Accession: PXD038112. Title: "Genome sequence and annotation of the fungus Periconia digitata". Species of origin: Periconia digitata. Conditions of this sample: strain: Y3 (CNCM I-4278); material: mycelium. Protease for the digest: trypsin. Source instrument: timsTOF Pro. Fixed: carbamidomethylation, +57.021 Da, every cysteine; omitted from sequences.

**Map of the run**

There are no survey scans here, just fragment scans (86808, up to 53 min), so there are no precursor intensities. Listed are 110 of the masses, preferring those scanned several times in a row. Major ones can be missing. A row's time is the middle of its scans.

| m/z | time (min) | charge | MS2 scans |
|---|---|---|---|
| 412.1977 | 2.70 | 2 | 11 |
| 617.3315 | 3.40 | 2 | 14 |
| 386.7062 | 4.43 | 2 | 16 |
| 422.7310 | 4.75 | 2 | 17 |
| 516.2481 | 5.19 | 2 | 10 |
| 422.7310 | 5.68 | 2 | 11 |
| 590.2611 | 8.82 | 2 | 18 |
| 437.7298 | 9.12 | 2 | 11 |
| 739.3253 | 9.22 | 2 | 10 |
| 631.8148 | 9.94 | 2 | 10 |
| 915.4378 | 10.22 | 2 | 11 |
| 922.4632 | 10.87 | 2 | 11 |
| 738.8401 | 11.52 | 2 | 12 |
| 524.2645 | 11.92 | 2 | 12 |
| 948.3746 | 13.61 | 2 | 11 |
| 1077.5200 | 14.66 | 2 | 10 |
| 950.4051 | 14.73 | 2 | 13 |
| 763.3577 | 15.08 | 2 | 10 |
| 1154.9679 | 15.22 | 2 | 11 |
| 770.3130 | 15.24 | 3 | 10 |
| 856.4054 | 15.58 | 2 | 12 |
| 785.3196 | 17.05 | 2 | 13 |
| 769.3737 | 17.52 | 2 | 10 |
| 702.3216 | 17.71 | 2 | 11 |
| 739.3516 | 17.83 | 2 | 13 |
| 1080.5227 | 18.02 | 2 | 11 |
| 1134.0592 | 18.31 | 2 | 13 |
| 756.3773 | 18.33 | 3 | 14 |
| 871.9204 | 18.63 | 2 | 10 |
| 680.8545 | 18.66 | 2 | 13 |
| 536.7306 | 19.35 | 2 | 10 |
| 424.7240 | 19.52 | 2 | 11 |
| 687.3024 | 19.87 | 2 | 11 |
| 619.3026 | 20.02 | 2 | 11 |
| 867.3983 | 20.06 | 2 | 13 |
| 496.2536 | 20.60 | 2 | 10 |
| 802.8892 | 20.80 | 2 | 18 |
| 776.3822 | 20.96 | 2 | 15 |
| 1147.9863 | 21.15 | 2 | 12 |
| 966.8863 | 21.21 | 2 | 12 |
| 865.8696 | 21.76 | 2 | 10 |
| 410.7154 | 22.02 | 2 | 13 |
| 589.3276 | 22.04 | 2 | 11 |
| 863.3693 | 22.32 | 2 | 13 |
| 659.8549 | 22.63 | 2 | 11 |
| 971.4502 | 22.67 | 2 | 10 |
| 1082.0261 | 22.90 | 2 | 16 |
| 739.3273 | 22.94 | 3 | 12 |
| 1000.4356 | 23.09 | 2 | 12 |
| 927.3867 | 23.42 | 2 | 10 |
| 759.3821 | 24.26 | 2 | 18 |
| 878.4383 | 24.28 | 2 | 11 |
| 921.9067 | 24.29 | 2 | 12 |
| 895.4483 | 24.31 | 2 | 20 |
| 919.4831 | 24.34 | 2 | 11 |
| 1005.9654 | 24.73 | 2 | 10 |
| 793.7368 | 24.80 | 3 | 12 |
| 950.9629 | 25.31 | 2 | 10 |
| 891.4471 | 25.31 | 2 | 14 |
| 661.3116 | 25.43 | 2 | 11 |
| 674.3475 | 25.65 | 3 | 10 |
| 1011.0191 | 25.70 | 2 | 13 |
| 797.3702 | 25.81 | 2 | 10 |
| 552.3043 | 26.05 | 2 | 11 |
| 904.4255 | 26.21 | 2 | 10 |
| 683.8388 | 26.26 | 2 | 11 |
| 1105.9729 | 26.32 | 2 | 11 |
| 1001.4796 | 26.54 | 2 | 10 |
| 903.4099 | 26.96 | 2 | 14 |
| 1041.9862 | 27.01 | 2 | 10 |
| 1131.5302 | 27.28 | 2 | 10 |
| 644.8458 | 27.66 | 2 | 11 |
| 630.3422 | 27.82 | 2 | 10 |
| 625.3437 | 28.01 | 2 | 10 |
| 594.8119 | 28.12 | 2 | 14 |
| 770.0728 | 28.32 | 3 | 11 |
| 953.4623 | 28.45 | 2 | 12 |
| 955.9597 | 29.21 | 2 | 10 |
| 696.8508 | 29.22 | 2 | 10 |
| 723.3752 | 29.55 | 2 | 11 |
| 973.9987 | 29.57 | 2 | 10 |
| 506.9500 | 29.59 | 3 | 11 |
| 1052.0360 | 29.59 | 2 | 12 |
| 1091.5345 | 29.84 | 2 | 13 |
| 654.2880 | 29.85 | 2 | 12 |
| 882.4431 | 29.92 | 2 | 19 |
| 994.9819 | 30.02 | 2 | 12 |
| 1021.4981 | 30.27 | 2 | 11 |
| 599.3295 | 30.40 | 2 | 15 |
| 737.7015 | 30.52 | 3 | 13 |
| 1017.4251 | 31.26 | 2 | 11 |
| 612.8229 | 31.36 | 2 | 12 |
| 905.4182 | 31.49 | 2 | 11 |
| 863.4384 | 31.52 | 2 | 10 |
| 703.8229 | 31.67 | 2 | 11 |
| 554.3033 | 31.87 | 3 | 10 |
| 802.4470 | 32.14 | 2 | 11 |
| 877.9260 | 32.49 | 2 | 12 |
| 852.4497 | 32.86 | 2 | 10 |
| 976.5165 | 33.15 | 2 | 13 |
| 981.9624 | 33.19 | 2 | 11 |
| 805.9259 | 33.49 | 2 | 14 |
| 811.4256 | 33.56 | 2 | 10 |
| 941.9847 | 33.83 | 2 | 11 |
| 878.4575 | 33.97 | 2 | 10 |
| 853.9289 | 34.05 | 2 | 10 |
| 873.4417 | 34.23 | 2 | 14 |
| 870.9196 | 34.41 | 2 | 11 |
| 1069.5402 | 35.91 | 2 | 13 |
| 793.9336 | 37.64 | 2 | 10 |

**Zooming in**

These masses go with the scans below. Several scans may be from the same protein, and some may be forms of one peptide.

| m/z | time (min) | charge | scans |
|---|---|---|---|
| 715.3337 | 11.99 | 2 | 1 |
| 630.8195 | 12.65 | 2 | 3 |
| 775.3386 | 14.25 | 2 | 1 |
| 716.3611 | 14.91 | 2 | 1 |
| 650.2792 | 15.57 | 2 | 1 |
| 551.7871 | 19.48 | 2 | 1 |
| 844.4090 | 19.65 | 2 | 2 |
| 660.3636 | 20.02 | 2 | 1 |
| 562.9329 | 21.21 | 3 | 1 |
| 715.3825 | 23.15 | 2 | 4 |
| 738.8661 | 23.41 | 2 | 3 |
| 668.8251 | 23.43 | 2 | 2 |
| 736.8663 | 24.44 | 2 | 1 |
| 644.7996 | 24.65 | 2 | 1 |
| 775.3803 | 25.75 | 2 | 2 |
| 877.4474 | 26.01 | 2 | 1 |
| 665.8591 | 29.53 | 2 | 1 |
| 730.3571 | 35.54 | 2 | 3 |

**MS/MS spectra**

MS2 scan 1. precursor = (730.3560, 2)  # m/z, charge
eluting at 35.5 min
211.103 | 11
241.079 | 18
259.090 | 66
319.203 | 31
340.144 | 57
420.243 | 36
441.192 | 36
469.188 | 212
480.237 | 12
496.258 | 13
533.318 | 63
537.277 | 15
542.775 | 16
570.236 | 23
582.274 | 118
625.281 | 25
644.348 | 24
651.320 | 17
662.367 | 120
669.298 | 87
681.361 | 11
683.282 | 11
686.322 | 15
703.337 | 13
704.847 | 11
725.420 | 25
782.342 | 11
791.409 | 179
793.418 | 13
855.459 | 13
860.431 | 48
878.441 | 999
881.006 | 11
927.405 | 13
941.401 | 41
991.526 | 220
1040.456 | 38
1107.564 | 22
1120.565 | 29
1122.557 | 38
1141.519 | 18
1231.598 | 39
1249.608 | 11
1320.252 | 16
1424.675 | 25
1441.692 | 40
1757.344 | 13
Possible sequences:
#1 (-17.03)-QVEEISEELTTAK [99%]
Peaks accounted for:
  420.24 y4
  662.37 y6
  791.41 y7
  878.44 y8
  991.53 y9
  1120.57 y10
  1249.61 y11
  340.14 b3
  469.19 b4
  582.27 b5
  669.30 b6
  1141.52 b10
  860.43 y8-H2O
  1231.60 y11-H2O
  441.19 a4
  241.08 internal-EE-H2O
  259.09 internal-EE

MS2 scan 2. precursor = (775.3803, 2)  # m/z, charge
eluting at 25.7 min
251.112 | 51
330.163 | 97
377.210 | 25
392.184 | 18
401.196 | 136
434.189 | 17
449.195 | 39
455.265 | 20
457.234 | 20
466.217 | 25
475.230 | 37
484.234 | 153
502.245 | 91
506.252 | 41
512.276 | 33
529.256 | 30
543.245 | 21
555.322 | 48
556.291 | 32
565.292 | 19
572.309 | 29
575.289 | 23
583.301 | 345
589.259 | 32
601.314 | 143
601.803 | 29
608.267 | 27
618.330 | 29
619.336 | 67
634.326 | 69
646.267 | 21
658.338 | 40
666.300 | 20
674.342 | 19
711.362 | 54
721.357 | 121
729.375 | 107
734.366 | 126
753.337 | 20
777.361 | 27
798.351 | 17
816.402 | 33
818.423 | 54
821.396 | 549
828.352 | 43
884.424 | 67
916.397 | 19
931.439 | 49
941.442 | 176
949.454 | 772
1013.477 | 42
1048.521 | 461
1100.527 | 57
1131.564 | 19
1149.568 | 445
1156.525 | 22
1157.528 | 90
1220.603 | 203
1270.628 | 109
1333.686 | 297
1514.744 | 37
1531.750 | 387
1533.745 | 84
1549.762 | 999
Possible sequences:
#1 SELATVQSDLETTR [99%]
Peaks accounted for:
  377.21 y3
  506.25 y4
  619.34 y5
  734.37 y6
  821.40 y7
  949.45 y8
  475.23 y8 2+
  1048.52 y9
  1149.57 y10
  575.29 y10 2+
  1220.60 y11
  1333.69 y12
  330.16 b3
  401.20 b4
  502.25 b5
  601.31 b6
  729.38 b7
  816.40 b8
  931.44 b9
  466.22 y8-H2O 2+
  1131.56 y10-H2O
  601.80 y11-H2O 2+
  658.34 y12-H2O 2+
  484.23 b5-H2O
  583.30 b6-H2O
  711.36 b7-H2O
  1156.53 b11-NH3
  1549.76 p

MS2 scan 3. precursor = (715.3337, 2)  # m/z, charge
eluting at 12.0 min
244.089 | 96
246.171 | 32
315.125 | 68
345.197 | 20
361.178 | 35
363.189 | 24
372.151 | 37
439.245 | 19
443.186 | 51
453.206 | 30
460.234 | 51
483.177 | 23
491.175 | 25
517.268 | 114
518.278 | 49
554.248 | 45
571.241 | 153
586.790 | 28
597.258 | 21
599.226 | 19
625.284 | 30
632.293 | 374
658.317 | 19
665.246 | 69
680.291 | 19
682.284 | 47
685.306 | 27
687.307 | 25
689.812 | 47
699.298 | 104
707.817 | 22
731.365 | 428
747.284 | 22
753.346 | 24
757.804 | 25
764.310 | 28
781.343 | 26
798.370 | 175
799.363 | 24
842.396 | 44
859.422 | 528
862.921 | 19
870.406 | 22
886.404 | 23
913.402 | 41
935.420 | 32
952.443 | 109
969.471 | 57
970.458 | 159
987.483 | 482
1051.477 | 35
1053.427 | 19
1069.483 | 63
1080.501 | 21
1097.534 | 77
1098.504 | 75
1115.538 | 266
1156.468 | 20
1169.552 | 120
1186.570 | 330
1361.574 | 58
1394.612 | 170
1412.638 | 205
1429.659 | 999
Possible sequences:
#1 DQAQQQVDGVDAR [99%]
Peaks accounted for:
  361.18 y3
  517.27 y5
  632.29 y6
  731.37 y7
  859.42 y8
  987.48 y9
  1115.54 y10
  1186.57 y11
  244.09 b2
  315.13 b3
  443.19 b4
  571.24 b5
  699.30 b6
  798.37 b7
  913.40 b8
  1069.48 b10
  842.40 y8-NH3
  969.47 y9-H2O
  970.46 y9-NH3
  1097.53 y10-H2O
  1098.50 y10-NH3
  1169.55 y11-NH3
  682.28 b6-NH3
  781.34 b7-NH3
  1051.48 b10-H2O
  1429.66 p

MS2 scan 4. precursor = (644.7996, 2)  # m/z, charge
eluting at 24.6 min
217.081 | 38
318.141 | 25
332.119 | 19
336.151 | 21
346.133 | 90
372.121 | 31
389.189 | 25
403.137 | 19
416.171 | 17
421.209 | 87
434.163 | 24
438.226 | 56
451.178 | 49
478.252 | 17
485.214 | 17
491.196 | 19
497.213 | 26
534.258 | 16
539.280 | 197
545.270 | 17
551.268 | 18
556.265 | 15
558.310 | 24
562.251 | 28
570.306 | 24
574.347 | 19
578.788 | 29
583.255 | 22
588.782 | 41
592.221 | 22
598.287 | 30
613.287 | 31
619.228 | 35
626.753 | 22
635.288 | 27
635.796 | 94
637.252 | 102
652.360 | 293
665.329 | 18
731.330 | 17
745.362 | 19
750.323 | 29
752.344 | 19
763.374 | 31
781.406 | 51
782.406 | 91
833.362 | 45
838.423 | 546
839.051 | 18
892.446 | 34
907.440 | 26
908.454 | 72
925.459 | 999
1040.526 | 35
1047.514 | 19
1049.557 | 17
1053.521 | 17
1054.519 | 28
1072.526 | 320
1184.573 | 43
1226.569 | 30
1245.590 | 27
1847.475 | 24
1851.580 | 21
Possible sequences:
#1 DTFSGEITQYK [99%]
Peaks accounted for:
  438.23 y3
  539.28 y4
  652.36 y5
  781.41 y6
  838.42 y7
  925.46 y8
  1072.53 y9
  217.08 b2
  451.18 b4
  637.25 b6
  750.32 b7
  421.21 y3-NH3
  907.44 y8-H2O
  908.45 y8-NH3
  1054.52 y9-H2O
  578.79 y10-NH3 2+
  346.13 b3-H2O
  619.23 b6-H2O
  833.36 b8-H2O
  336.15 a3
  635.80 p-H2O 2+

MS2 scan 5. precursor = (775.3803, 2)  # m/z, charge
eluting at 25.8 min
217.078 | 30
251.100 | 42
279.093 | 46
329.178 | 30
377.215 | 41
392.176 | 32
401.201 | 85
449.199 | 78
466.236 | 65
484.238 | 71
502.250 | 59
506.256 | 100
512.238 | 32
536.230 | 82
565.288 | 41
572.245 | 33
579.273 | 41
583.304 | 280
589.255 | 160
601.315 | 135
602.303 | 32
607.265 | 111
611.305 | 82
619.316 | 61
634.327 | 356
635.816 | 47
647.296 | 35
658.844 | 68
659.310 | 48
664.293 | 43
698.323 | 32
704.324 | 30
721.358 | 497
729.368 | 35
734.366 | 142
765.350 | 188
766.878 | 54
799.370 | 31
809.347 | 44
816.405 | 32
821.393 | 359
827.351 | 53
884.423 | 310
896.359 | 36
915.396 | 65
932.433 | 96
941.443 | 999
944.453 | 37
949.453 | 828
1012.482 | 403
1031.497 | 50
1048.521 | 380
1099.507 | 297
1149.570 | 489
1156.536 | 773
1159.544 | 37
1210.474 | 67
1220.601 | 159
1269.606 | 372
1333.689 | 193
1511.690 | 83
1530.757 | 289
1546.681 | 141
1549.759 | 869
Same precursor as scan 2 and at about the same time. Shared peaks include scan 2's y4, y6, y7, y8, y9, y10, y11 and y12.
Possible sequences:
#1 SELATVQSDLETTR [99%]
Peaks accounted for:
  377.22 y3
  506.26 y4
  734.37 y6
  821.39 y7
  949.45 y8
  1048.52 y9
  1149.57 y10
  1220.60 y11
  1333.69 y12
  217.08 b2
  401.20 b4
  502.25 b5
  601.32 b6
  729.37 b7
  816.41 b8
  602.30 y5-NH3
  932.43 y8-NH3
  1031.50 y9-NH3
  658.84 y12-NH3 2+
  484.24 b5-H2O
  583.30 b6-H2O
  799.37 b8-NH3
  1156.54 b11-NH3
  766.88 p-NH3 2+
  1549.76 p
  329.18 internal-TVQ

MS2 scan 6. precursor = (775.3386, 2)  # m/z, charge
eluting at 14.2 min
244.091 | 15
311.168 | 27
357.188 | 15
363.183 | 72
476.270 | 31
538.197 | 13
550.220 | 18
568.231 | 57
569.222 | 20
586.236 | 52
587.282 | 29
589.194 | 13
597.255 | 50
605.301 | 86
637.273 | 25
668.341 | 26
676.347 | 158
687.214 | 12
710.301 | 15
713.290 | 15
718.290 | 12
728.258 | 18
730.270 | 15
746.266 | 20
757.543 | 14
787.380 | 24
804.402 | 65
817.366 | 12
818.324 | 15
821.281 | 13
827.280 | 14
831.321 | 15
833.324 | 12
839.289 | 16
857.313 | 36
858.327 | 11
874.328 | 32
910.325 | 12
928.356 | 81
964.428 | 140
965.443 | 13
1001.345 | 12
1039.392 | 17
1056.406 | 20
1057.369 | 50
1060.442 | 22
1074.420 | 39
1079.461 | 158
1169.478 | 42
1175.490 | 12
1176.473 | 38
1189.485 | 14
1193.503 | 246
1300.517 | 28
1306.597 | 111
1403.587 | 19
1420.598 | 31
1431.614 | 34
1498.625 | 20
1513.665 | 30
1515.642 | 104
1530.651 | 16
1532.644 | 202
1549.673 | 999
Possible sequences:
#1 ENINDCQAEIESK [99%]
Peaks accounted for:
  363.18 y3
  476.27 y4
  605.30 y5
  676.35 y6
  804.40 y7
  964.43 y8
  1079.46 y9
  1193.50 y10
  597.26 y10 2+
  1306.60 y11
  244.09 b2
  586.24 b5
  746.27 b6
  874.33 b7
  1074.42 b9
  1403.59 b12
  787.38 y7-NH3
  1175.49 y10-H2O
  1176.47 y10-NH3
  568.23 b5-H2O
  569.22 b5-NH3
  728.26 b6-H2O
  857.31 b7-NH3
  928.36 b8-NH3
  1056.41 b9-H2O
  1057.37 b9-NH3
  1169.48 b10-H2O
  1549.67 p

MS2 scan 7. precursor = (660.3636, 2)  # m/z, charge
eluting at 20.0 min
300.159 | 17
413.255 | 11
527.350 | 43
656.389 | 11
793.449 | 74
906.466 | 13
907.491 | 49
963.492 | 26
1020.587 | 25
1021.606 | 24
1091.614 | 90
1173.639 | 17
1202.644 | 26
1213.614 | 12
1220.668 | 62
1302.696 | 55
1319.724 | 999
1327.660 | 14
Possible sequences:
#1 VEALNHEIGPLK [99%]
Peaks accounted for:
  527.35 y5
  656.39 y6
  793.45 y7
  907.49 y8
  1020.59 y9
  1091.61 y10
  1220.67 y11
  300.16 b3
  906.47 b8
  963.49 b9
  1173.64 b11
  1202.64 y11-H2O
  1319.72 p

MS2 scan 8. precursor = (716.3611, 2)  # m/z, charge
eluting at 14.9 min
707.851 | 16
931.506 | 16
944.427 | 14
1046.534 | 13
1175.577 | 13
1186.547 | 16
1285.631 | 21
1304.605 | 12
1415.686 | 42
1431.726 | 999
Possible sequences:
#1 KQEDSENLIEVK [90%]
Peaks accounted for:
  931.51 y8
  1046.53 y9
  1175.58 y10
  944.43 b8
  1186.55 b10
  1285.63 b11
  707.85 p-NH3 2+
  1431.73 p

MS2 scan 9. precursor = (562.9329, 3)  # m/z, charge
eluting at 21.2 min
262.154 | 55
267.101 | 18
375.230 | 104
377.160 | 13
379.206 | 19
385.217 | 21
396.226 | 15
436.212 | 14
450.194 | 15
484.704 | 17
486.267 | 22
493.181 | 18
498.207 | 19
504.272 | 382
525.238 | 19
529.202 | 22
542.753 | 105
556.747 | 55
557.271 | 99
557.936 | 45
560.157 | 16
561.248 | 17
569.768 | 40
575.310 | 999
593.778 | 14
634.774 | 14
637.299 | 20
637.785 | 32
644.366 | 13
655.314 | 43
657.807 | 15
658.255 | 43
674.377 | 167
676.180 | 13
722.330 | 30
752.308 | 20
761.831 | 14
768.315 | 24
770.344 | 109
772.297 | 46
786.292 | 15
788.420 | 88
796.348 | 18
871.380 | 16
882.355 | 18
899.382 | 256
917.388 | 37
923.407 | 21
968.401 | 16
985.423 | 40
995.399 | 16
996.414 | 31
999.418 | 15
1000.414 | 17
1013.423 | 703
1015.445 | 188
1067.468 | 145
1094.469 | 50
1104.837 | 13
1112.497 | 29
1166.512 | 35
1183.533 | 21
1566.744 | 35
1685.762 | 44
Possible sequences:
#1 LQHEFDENVAEISR [99%]
Peaks accounted for:
  375.23 y3
  504.27 y4
  575.31 y5
  674.38 y6
  788.42 y7
  525.24 y13 3+
  379.21 b3
  655.31 b5
  770.34 b6
  899.38 b7
  450.19 b7 2+
  1013.42 b8
  1112.50 b9
  556.75 b9 2+
  1183.53 b10
  486.27 y4-H2O
  637.30 b5-H2O
  377.16 b6-NH3 2+
  882.36 b7-NH3
  498.21 b8-H2O 2+
  1166.51 b10-NH3
  985.42 a8
  529.20 internal-HEFD

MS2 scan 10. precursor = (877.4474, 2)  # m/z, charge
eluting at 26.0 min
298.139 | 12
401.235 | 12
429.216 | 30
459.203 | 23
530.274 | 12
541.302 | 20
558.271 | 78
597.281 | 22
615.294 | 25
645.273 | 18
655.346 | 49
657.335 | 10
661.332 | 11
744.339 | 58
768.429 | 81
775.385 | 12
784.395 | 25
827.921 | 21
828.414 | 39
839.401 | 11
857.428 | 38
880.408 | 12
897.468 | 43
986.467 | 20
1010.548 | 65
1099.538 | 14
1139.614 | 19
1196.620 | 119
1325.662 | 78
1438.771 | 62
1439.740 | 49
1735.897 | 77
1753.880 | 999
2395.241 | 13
Possible sequences:
#1 VSELEGELEINSGHLK [99%]
Peaks accounted for:
  541.30 y5
  655.35 y6
  768.43 y7
  897.47 y8
  1010.55 y9
  1139.61 y10
  1196.62 y11
  1325.66 y12
  1438.77 y13
  784.40 y14 2+
  827.92 y15 2+
  558.27 b5
  615.29 b6
  744.34 b7
  857.43 b8
  986.47 b9
  1099.54 b10
  775.39 y14-H2O 2+
  298.14 b3-H2O
  597.28 b6-H2O
  839.40 b8-H2O
  1753.88 p
  459.20 internal-SELE

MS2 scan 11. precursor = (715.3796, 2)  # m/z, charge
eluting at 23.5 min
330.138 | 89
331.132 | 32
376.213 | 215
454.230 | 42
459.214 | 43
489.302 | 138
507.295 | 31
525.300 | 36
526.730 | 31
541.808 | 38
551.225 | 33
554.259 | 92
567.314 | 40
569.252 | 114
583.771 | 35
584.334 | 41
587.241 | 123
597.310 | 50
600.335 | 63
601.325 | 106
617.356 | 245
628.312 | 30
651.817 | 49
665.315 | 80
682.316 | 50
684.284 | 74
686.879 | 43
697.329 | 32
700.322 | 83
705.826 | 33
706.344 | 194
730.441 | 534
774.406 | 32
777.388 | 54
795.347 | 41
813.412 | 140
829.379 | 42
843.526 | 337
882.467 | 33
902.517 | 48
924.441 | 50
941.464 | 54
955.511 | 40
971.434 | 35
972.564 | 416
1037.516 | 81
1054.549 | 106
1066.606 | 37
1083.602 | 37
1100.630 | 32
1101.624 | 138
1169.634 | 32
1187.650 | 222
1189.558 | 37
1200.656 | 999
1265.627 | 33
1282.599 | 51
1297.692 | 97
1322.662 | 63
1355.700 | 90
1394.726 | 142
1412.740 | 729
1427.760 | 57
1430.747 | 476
Possible sequences:
#1 GGQSQEILQLTQK [99%]
Peaks accounted for:
  376.21 y3
  489.30 y4
  617.36 y5
  730.44 y6
  843.53 y7
  972.56 y8
  1100.63 y9
  1187.65 y10
  686.88 y12 2+
  330.14 b4
  587.24 b6
  700.32 b7
  813.41 b8
  941.46 b9
  1054.55 b10
  600.34 y5-NH3
  1083.60 y9-NH3
  541.81 y9-H2O 2+
  1169.63 y10-H2O
  1297.69 y11-H2O
  1355.70 y12-NH3
  682.32 b7-H2O
  924.44 b9-NH3
  1037.52 b10-NH3
  1265.63 b12-H2O

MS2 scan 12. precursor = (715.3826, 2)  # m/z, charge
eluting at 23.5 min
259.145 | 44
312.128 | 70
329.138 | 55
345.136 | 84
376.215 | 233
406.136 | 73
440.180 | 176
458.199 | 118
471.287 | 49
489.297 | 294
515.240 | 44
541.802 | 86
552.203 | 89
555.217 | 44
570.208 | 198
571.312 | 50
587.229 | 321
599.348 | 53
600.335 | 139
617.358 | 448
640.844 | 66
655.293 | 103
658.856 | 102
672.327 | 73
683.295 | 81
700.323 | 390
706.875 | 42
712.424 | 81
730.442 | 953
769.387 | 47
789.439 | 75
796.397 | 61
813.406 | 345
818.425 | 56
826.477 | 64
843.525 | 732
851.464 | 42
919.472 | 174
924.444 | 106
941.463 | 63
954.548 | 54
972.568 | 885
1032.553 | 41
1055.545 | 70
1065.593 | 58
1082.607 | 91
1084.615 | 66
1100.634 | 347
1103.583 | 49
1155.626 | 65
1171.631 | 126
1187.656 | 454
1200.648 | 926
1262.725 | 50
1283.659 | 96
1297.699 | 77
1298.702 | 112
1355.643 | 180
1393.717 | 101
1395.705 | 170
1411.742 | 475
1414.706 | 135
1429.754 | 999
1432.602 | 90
The same precursor as scan 11 and at about the same time. Recurring here: that scan's y3, y4, y5, y6, y7, y8, y9 and y10.
Possible sequences:
#1 GGQSQEILQLTQK [99%]
Peaks accounted for:
  376.22 y3
  489.30 y4
  617.36 y5
  730.44 y6
  843.53 y7
  972.57 y8
  1100.63 y9
  1187.66 y10
  458.20 b5
  700.32 b7
  813.41 b8
  941.46 b9
  1283.66 b12
  471.29 y4-H2O
  599.35 y5-H2O
  600.34 y5-NH3
  954.55 y8-H2O
  1082.61 y9-H2O
  1297.70 y11-H2O
  312.13 b4-H2O
  570.21 b6-NH3
  683.30 b7-NH3
  924.44 b9-NH3
  672.33 a7
  706.88 p-NH3 2+
  1429.75 p
  345.14 internal-SQE
  1298.70 y11-H2O iso1

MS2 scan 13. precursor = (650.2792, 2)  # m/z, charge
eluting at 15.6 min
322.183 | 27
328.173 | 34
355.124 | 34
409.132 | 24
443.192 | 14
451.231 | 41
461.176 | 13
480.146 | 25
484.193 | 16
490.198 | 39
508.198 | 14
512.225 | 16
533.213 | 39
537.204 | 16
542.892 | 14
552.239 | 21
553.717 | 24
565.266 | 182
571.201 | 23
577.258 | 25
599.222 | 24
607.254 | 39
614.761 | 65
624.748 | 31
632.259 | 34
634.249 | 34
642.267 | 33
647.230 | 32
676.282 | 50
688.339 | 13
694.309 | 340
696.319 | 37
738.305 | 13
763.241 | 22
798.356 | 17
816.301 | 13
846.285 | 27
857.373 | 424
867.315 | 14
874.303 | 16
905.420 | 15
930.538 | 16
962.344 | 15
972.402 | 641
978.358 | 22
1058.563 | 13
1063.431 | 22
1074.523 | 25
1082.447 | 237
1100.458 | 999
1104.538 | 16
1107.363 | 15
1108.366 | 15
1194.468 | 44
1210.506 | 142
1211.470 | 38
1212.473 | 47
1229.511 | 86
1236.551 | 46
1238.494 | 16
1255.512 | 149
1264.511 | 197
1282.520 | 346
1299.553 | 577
Possible sequences:
#1 AQQDYENEFR [99%]
Peaks accounted for:
  322.18 y2
  451.23 y3
  565.27 y4
  694.31 y5
  857.37 y6
  972.40 y7
  1100.46 y8
  614.76 y9 2+
  443.19 b4
  978.36 b8
  1082.45 y8-H2O
  1210.51 y9-H2O
  1211.47 y9-NH3
  1299.55 p
  1212.47 y9-NH3 iso1

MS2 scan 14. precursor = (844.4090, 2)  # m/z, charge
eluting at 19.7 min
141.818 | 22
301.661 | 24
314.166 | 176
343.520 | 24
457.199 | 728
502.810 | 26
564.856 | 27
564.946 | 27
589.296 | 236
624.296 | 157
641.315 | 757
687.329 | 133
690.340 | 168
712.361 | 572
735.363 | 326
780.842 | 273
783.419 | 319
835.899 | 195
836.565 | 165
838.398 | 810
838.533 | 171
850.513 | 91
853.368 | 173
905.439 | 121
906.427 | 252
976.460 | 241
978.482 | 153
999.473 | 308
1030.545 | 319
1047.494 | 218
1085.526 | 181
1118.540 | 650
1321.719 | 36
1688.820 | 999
Possible sequences:
#1 AQQELAAANTTADDLR [90%]
Peaks accounted for:
  589.30 y5
  690.34 y6
  905.44 y8
  976.46 y9
  1047.49 y10
  1118.54 y11
  457.20 b4
  641.32 b6
  712.36 b7
  624.30 b6-NH3
  835.90 p-NH3 2+

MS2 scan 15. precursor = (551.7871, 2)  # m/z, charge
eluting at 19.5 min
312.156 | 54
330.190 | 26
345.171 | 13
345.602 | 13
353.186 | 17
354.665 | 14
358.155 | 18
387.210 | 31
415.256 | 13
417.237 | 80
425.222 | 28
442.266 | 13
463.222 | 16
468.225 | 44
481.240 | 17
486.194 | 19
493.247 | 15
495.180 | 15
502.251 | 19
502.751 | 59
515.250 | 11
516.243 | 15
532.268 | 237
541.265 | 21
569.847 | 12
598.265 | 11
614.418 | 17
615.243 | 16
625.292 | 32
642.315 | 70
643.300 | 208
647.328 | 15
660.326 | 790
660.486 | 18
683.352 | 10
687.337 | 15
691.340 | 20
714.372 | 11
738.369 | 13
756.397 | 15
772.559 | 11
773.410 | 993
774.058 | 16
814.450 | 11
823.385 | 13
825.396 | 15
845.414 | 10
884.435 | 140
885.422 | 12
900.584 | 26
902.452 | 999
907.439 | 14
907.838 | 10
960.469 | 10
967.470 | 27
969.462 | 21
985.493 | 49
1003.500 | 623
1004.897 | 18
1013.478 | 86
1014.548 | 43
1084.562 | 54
Possible sequences:
#1 VTELQDELR [99%]
Peaks accounted for:
  532.27 y4
  660.33 y5
  773.41 y6
  387.21 y6 2+
  902.45 y7
  1003.50 y8
  502.25 y8 2+
  642.32 y5-H2O
  643.30 y5-NH3
  884.44 y7-H2O
  885.42 y7-NH3
  985.49 y8-H2O
  493.25 y8-H2O 2+
  312.16 b3-H2O

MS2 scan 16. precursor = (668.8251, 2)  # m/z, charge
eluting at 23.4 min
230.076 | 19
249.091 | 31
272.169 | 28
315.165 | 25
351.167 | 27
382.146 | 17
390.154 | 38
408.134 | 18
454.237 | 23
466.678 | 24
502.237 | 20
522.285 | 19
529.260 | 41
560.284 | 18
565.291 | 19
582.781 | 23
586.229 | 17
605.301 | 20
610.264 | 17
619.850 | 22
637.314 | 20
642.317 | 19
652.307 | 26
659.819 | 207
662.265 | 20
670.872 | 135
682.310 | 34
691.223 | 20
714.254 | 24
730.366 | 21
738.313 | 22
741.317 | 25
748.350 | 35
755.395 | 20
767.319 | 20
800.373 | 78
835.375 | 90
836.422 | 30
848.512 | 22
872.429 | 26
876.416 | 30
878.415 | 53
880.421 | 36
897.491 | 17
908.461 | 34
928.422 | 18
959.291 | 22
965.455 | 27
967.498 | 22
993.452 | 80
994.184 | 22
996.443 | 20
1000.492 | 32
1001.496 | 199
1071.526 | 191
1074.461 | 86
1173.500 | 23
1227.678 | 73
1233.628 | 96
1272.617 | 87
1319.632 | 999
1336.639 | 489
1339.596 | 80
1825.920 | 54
Possible sequences:
#1 QHASLYDEFVK [99%]
Peaks accounted for:
  522.29 y4
  637.31 y5
  800.37 y6
  1000.49 y8
  1071.53 y9
  249.09 b2-NH3
  1173.50 b10-NH3
  659.82 p-H2O 2+
  1336.64 p

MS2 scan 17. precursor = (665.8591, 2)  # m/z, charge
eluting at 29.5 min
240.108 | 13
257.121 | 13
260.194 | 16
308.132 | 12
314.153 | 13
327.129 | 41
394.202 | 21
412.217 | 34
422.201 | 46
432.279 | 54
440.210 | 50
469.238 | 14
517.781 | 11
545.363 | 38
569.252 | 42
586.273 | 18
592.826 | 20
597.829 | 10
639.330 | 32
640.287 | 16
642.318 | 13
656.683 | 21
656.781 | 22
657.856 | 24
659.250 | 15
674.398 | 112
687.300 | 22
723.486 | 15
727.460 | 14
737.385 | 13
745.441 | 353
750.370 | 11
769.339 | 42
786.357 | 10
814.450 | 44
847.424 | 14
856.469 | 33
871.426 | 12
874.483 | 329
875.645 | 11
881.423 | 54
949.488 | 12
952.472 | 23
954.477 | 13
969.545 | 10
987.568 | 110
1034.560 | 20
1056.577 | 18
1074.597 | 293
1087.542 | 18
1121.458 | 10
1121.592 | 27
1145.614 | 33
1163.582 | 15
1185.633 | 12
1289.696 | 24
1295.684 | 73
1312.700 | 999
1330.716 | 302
Possible sequences:
#1 QQSLEAEIATLK [99%]
Peaks accounted for:
  260.19 y2
  432.28 y4
  545.36 y5
  674.40 y6
  745.44 y7
  874.48 y8
  987.57 y9
  1074.60 y10
  257.12 b2
  586.27 b5
  786.36 b7
  856.47 y8-H2O
  969.55 y9-H2O
  1056.58 y10-H2O
  1185.63 y11-NH3
  592.83 y11-H2O 2+
  327.13 b3-NH3
  440.21 b4-NH3
  569.25 b5-NH3
  640.29 b6-NH3
  769.34 b7-NH3
  881.42 b8-H2O
  952.47 b9-H2O
  1330.72 p

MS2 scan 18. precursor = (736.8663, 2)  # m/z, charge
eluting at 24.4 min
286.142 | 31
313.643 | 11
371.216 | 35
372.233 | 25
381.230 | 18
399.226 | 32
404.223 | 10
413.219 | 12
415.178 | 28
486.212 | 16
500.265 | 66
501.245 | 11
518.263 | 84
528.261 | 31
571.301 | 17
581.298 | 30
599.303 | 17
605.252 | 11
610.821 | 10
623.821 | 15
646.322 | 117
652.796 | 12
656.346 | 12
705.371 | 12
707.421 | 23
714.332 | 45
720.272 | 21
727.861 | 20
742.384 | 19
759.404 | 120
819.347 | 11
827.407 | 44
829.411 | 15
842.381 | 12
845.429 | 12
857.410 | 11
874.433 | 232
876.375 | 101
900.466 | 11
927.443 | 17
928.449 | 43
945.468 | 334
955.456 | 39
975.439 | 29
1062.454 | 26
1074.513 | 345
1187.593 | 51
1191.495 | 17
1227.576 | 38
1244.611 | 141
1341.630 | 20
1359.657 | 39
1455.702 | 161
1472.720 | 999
Possible sequences:
#1 IDGLEADLQNTQR [99%]
Peaks accounted for:
  404.22 y3
  518.26 y4
  646.32 y5
  759.40 y6
  874.43 y7
  945.47 y8
  1074.51 y9
  1187.59 y10
  1244.61 y11
  1359.66 y12
  286.14 b3
  399.23 b4
  528.26 b5
  599.30 b6
  714.33 b7
  827.41 b8
  955.46 b9
  501.25 y4-NH3
  742.38 y6-NH3
  857.41 y7-NH3
  927.44 y8-H2O
  928.45 y8-NH3
  1227.58 y11-NH3
  1341.63 y12-H2O
  581.30 b6-H2O
  571.30 a6
  727.86 p-H2O 2+
  1472.72 p
  415.18 internal-DGLE
Probably mixed in: AVLESVGVDADDER (2+, m/z 737.84): b5 500.27, y5 605.25, y6 720.27, y7 819.35

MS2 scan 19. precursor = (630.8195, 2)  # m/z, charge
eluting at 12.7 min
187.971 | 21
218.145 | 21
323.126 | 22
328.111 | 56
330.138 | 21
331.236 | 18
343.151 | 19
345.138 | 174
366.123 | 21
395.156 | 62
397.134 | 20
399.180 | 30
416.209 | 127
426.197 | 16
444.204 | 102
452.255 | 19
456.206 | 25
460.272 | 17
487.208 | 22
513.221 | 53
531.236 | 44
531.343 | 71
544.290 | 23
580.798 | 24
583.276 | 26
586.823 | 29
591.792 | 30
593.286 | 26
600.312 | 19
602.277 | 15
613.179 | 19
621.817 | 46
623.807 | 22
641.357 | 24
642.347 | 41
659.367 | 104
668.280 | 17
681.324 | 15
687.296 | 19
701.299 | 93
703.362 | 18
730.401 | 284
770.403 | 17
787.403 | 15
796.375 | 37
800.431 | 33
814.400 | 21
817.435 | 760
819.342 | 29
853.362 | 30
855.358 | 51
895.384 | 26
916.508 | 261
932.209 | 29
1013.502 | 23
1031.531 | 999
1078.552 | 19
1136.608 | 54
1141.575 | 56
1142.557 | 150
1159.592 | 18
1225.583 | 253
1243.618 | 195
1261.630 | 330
Possible sequences:
#1 TQDVSAQAEIAK [99%]
Peaks accounted for:
  218.15 y2
  331.24 y3
  460.27 y4
  659.37 y6
  730.40 y7
  817.44 y8
  916.51 y9
  1031.53 y10
  1159.59 y11
  345.14 b3
  444.20 b4
  531.24 b5
  602.28 b6
  641.36 y6-H2O
  642.35 y6-NH3
  1013.50 y10-H2O
  1141.58 y11-H2O
  1142.56 y11-NH3
  328.11 b3-NH3
  426.20 b4-H2O
  513.22 b5-H2O
  416.21 a4
  621.82 p-H2O 2+

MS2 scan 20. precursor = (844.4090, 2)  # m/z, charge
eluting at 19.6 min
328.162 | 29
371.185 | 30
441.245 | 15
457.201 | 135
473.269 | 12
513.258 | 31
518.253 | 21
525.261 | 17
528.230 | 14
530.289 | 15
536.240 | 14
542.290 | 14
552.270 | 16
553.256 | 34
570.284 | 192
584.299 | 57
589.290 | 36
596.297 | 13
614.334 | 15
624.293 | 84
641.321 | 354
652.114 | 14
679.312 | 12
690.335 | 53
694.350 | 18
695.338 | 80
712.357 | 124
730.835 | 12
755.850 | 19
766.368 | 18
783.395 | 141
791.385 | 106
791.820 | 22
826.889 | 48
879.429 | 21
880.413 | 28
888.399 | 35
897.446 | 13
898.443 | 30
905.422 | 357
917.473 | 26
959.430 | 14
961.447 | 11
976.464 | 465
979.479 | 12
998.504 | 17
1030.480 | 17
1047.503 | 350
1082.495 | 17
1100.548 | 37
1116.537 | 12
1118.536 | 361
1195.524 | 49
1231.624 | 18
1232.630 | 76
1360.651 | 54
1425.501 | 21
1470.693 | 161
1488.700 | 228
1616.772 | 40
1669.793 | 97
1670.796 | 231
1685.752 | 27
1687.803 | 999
Same precursor as scan 14 and at about the same time. The peaks in common include scan 14's b6, b7, y5, y6, y8, y9, y10 and y11.
Possible sequences:
#1 AQQELAAANTTADDLR [99%]
Peaks accounted for:
  518.25 y4
  589.29 y5
  690.34 y6
  791.39 y7
  905.42 y8
  976.46 y9
  1047.50 y10
  1118.54 y11
  1231.62 y12
  1360.65 y13
  1488.70 y14
  1616.77 y15
  328.16 b3
  457.20 b4
  570.28 b5
  641.32 b6
  712.36 b7
  783.40 b8
  897.45 b9
  888.40 y8-NH3
  959.43 y9-NH3
  1030.48 y10-NH3
  1470.69 y14-H2O
  552.27 b5-H2O
  553.26 b5-NH3
  624.29 b6-NH3
  694.35 b7-H2O
  695.34 b7-NH3
  766.37 b8-NH3
  879.43 b9-H2O
  880.41 b9-NH3
  1082.50 b11-NH3
  542.29 a5
  1687.80 p

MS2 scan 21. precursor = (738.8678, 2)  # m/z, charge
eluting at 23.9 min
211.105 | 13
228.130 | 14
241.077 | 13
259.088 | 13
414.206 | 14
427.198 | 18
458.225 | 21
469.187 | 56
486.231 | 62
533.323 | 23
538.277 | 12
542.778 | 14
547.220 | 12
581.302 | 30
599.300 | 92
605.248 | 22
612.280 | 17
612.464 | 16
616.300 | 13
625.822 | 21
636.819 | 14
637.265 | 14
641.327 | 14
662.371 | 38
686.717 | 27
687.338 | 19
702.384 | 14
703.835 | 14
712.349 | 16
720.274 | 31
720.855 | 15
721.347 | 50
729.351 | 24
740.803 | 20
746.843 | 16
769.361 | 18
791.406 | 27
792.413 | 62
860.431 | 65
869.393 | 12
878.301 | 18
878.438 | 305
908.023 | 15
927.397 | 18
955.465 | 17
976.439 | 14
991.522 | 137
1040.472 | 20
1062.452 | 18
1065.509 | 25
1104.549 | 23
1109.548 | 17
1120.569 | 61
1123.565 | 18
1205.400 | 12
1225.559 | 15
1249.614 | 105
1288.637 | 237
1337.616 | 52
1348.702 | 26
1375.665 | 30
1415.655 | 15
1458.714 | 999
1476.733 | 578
Relative to scan 1, this peptide measures about 17.02 Da heavier. Shared peaks include that scan's y6, y7, y8, y9, y10 and y11. Shifted by that mass: that scan's b5 to 599.30.
Possible sequences:
#1 QVEEISEELTTAK [99%]
Peaks accounted for:
  533.32 y5
  662.37 y6
  791.41 y7
  878.44 y8
  991.52 y9
  1120.57 y10
  1249.61 y11
  1348.70 y12
  228.13 b2
  599.30 b5
  860.43 y8-H2O
  616.30 y11-H2O 2+
  211.11 b2-NH3
  469.19 b4-NH3
  581.30 b5-H2O
  927.40 b8-NH3
  1040.47 b9-NH3
  1476.73 p

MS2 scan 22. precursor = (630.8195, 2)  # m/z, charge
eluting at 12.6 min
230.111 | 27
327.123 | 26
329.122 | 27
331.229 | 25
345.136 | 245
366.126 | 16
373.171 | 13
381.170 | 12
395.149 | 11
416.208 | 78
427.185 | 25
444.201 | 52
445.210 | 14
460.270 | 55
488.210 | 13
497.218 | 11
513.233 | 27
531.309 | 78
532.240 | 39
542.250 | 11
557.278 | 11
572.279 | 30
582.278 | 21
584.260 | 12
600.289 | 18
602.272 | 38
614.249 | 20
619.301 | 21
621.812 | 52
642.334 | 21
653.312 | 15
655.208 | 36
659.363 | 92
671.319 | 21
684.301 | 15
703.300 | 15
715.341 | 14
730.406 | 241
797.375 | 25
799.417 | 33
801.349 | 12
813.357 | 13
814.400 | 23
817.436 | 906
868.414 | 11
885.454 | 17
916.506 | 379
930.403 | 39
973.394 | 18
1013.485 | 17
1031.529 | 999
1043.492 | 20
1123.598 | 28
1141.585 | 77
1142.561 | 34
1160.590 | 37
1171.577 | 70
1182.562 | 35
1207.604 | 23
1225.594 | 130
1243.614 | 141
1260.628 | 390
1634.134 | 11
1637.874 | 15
Same precursor as scan 19 and at about the same time. Recurring here: scan 19's b6, y3, y4, y6, y7, y8, y9 and y10.
Possible sequences:
#1 TQDVSAQAEIAK [99%]
Peaks accounted for:
  331.23 y3
  460.27 y4
  531.31 y5
  659.36 y6
  730.41 y7
  817.44 y8
  916.51 y9
  1031.53 y10
  230.11 b2
  345.14 b3
  444.20 b4
  602.27 b6
  930.40 b9
  1043.49 b10
  642.33 y6-NH3
  799.42 y8-H2O
  1141.59 y11-H2O
  1142.56 y11-NH3
  327.12 b3-H2O
  427.19 b4-NH3
  513.23 b5-H2O
  584.26 b6-H2O
  416.21 a4
  621.81 p-H2O 2+
  1260.63 p
  373.17 internal-DVSA

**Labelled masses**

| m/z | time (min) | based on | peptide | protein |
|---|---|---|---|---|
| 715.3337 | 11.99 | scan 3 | DQAQQQVDGVDAR | Nucleoprotein TPR/MLP1 domain-containing protein (A0A9W4U7B5) |
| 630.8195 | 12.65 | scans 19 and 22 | TQDVSAQAEIAK | Nucleoprotein TPR/MLP1 domain-containing protein (A0A9W4U7B5) |
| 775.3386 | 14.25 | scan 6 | ENINDCQAEIESK | Nucleoprotein TPR/MLP1 domain-containing protein (A0A9W4U7B5) |
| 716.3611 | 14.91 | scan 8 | KQEDSENLIEVK | Nucleoprotein TPR/MLP1 domain-containing protein (A0A9W4U7B5) |
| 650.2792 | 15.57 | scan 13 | AQQDYENEFR | Nucleoprotein TPR/MLP1 domain-containing protein (A0A9W4U7B5) |
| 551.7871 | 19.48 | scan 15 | VTELQDELR | Nucleoprotein TPR/MLP1 domain-containing protein (A0A9W4U7B5) |
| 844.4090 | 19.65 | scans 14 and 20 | AQQELAAANTTADDLR | Nucleoprotein TPR/MLP1 domain-containing protein (A0A9W4U7B5) |
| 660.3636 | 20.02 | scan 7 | VEALNHEIGPLK | Nucleoprotein TPR/MLP1 domain-containing protein (A0A9W4U7B5) |
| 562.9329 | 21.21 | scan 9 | LQHEFDENVAEISR | Nucleoprotein TPR/MLP1 domain-containing protein (A0A9W4U7B5) |
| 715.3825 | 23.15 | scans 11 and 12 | GGQSQEILQLTQK | Nucleoprotein TPR/MLP1 domain-containing protein (A0A9W4U7B5) |
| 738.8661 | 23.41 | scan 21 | QVEEISEELTTAK | Nucleoprotein TPR/MLP1 domain-containing protein (A0A9W4U7B5) |
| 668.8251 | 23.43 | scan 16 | QHASLYDEFVK | Nucleoprotein TPR/MLP1 domain-containing protein (A0A9W4U7B5) |
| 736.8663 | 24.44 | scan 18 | IDGLEADLQNTQR | Nucleoprotein TPR/MLP1 domain-containing protein (A0A9W4U7B5) |
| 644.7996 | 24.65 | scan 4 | DTFSGEITQYK | Nucleoprotein TPR/MLP1 domain-containing protein (A0A9W4U7B5) |
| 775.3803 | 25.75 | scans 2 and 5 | SELATVQSDLETTR | Nucleoprotein TPR/MLP1 domain-containing protein (A0A9W4U7B5) |
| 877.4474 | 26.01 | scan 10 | VSELEGELEINSGHLK | Nucleoprotein TPR/MLP1 domain-containing protein (A0A9W4U7B5) |
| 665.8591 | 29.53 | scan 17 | QQSLEAEIATLK | Nucleoprotein TPR/MLP1 domain-containing protein (A0A9W4U7B5) |
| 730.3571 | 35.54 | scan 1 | (-17.03)-QVEEISEELTTAK | Nucleoprotein TPR/MLP1 domain-containing protein (A0A9W4U7B5) |

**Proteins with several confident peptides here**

- Scans 1, 2, 3, 4, 5, 6, 7, 8, 9, 10, 11, 12, 13, 14, 15, 16, 17, 18, 19, 20, 21 and 22: 17 peptides of Nucleoprotein TPR/MLP1 domain-containing protein (PDIGIT_LOCUS3805, A0A9W4U7B5). These scans cover residues 767-777, 782-793, 863-875, 930-938, 984-999, 1019-1032, 1036-1048, 1056-1105, 1107-1116, 1133-1143, 1326-1337, 1340-1355, 1398-1410 and 1470-1483 of its 2158 residues.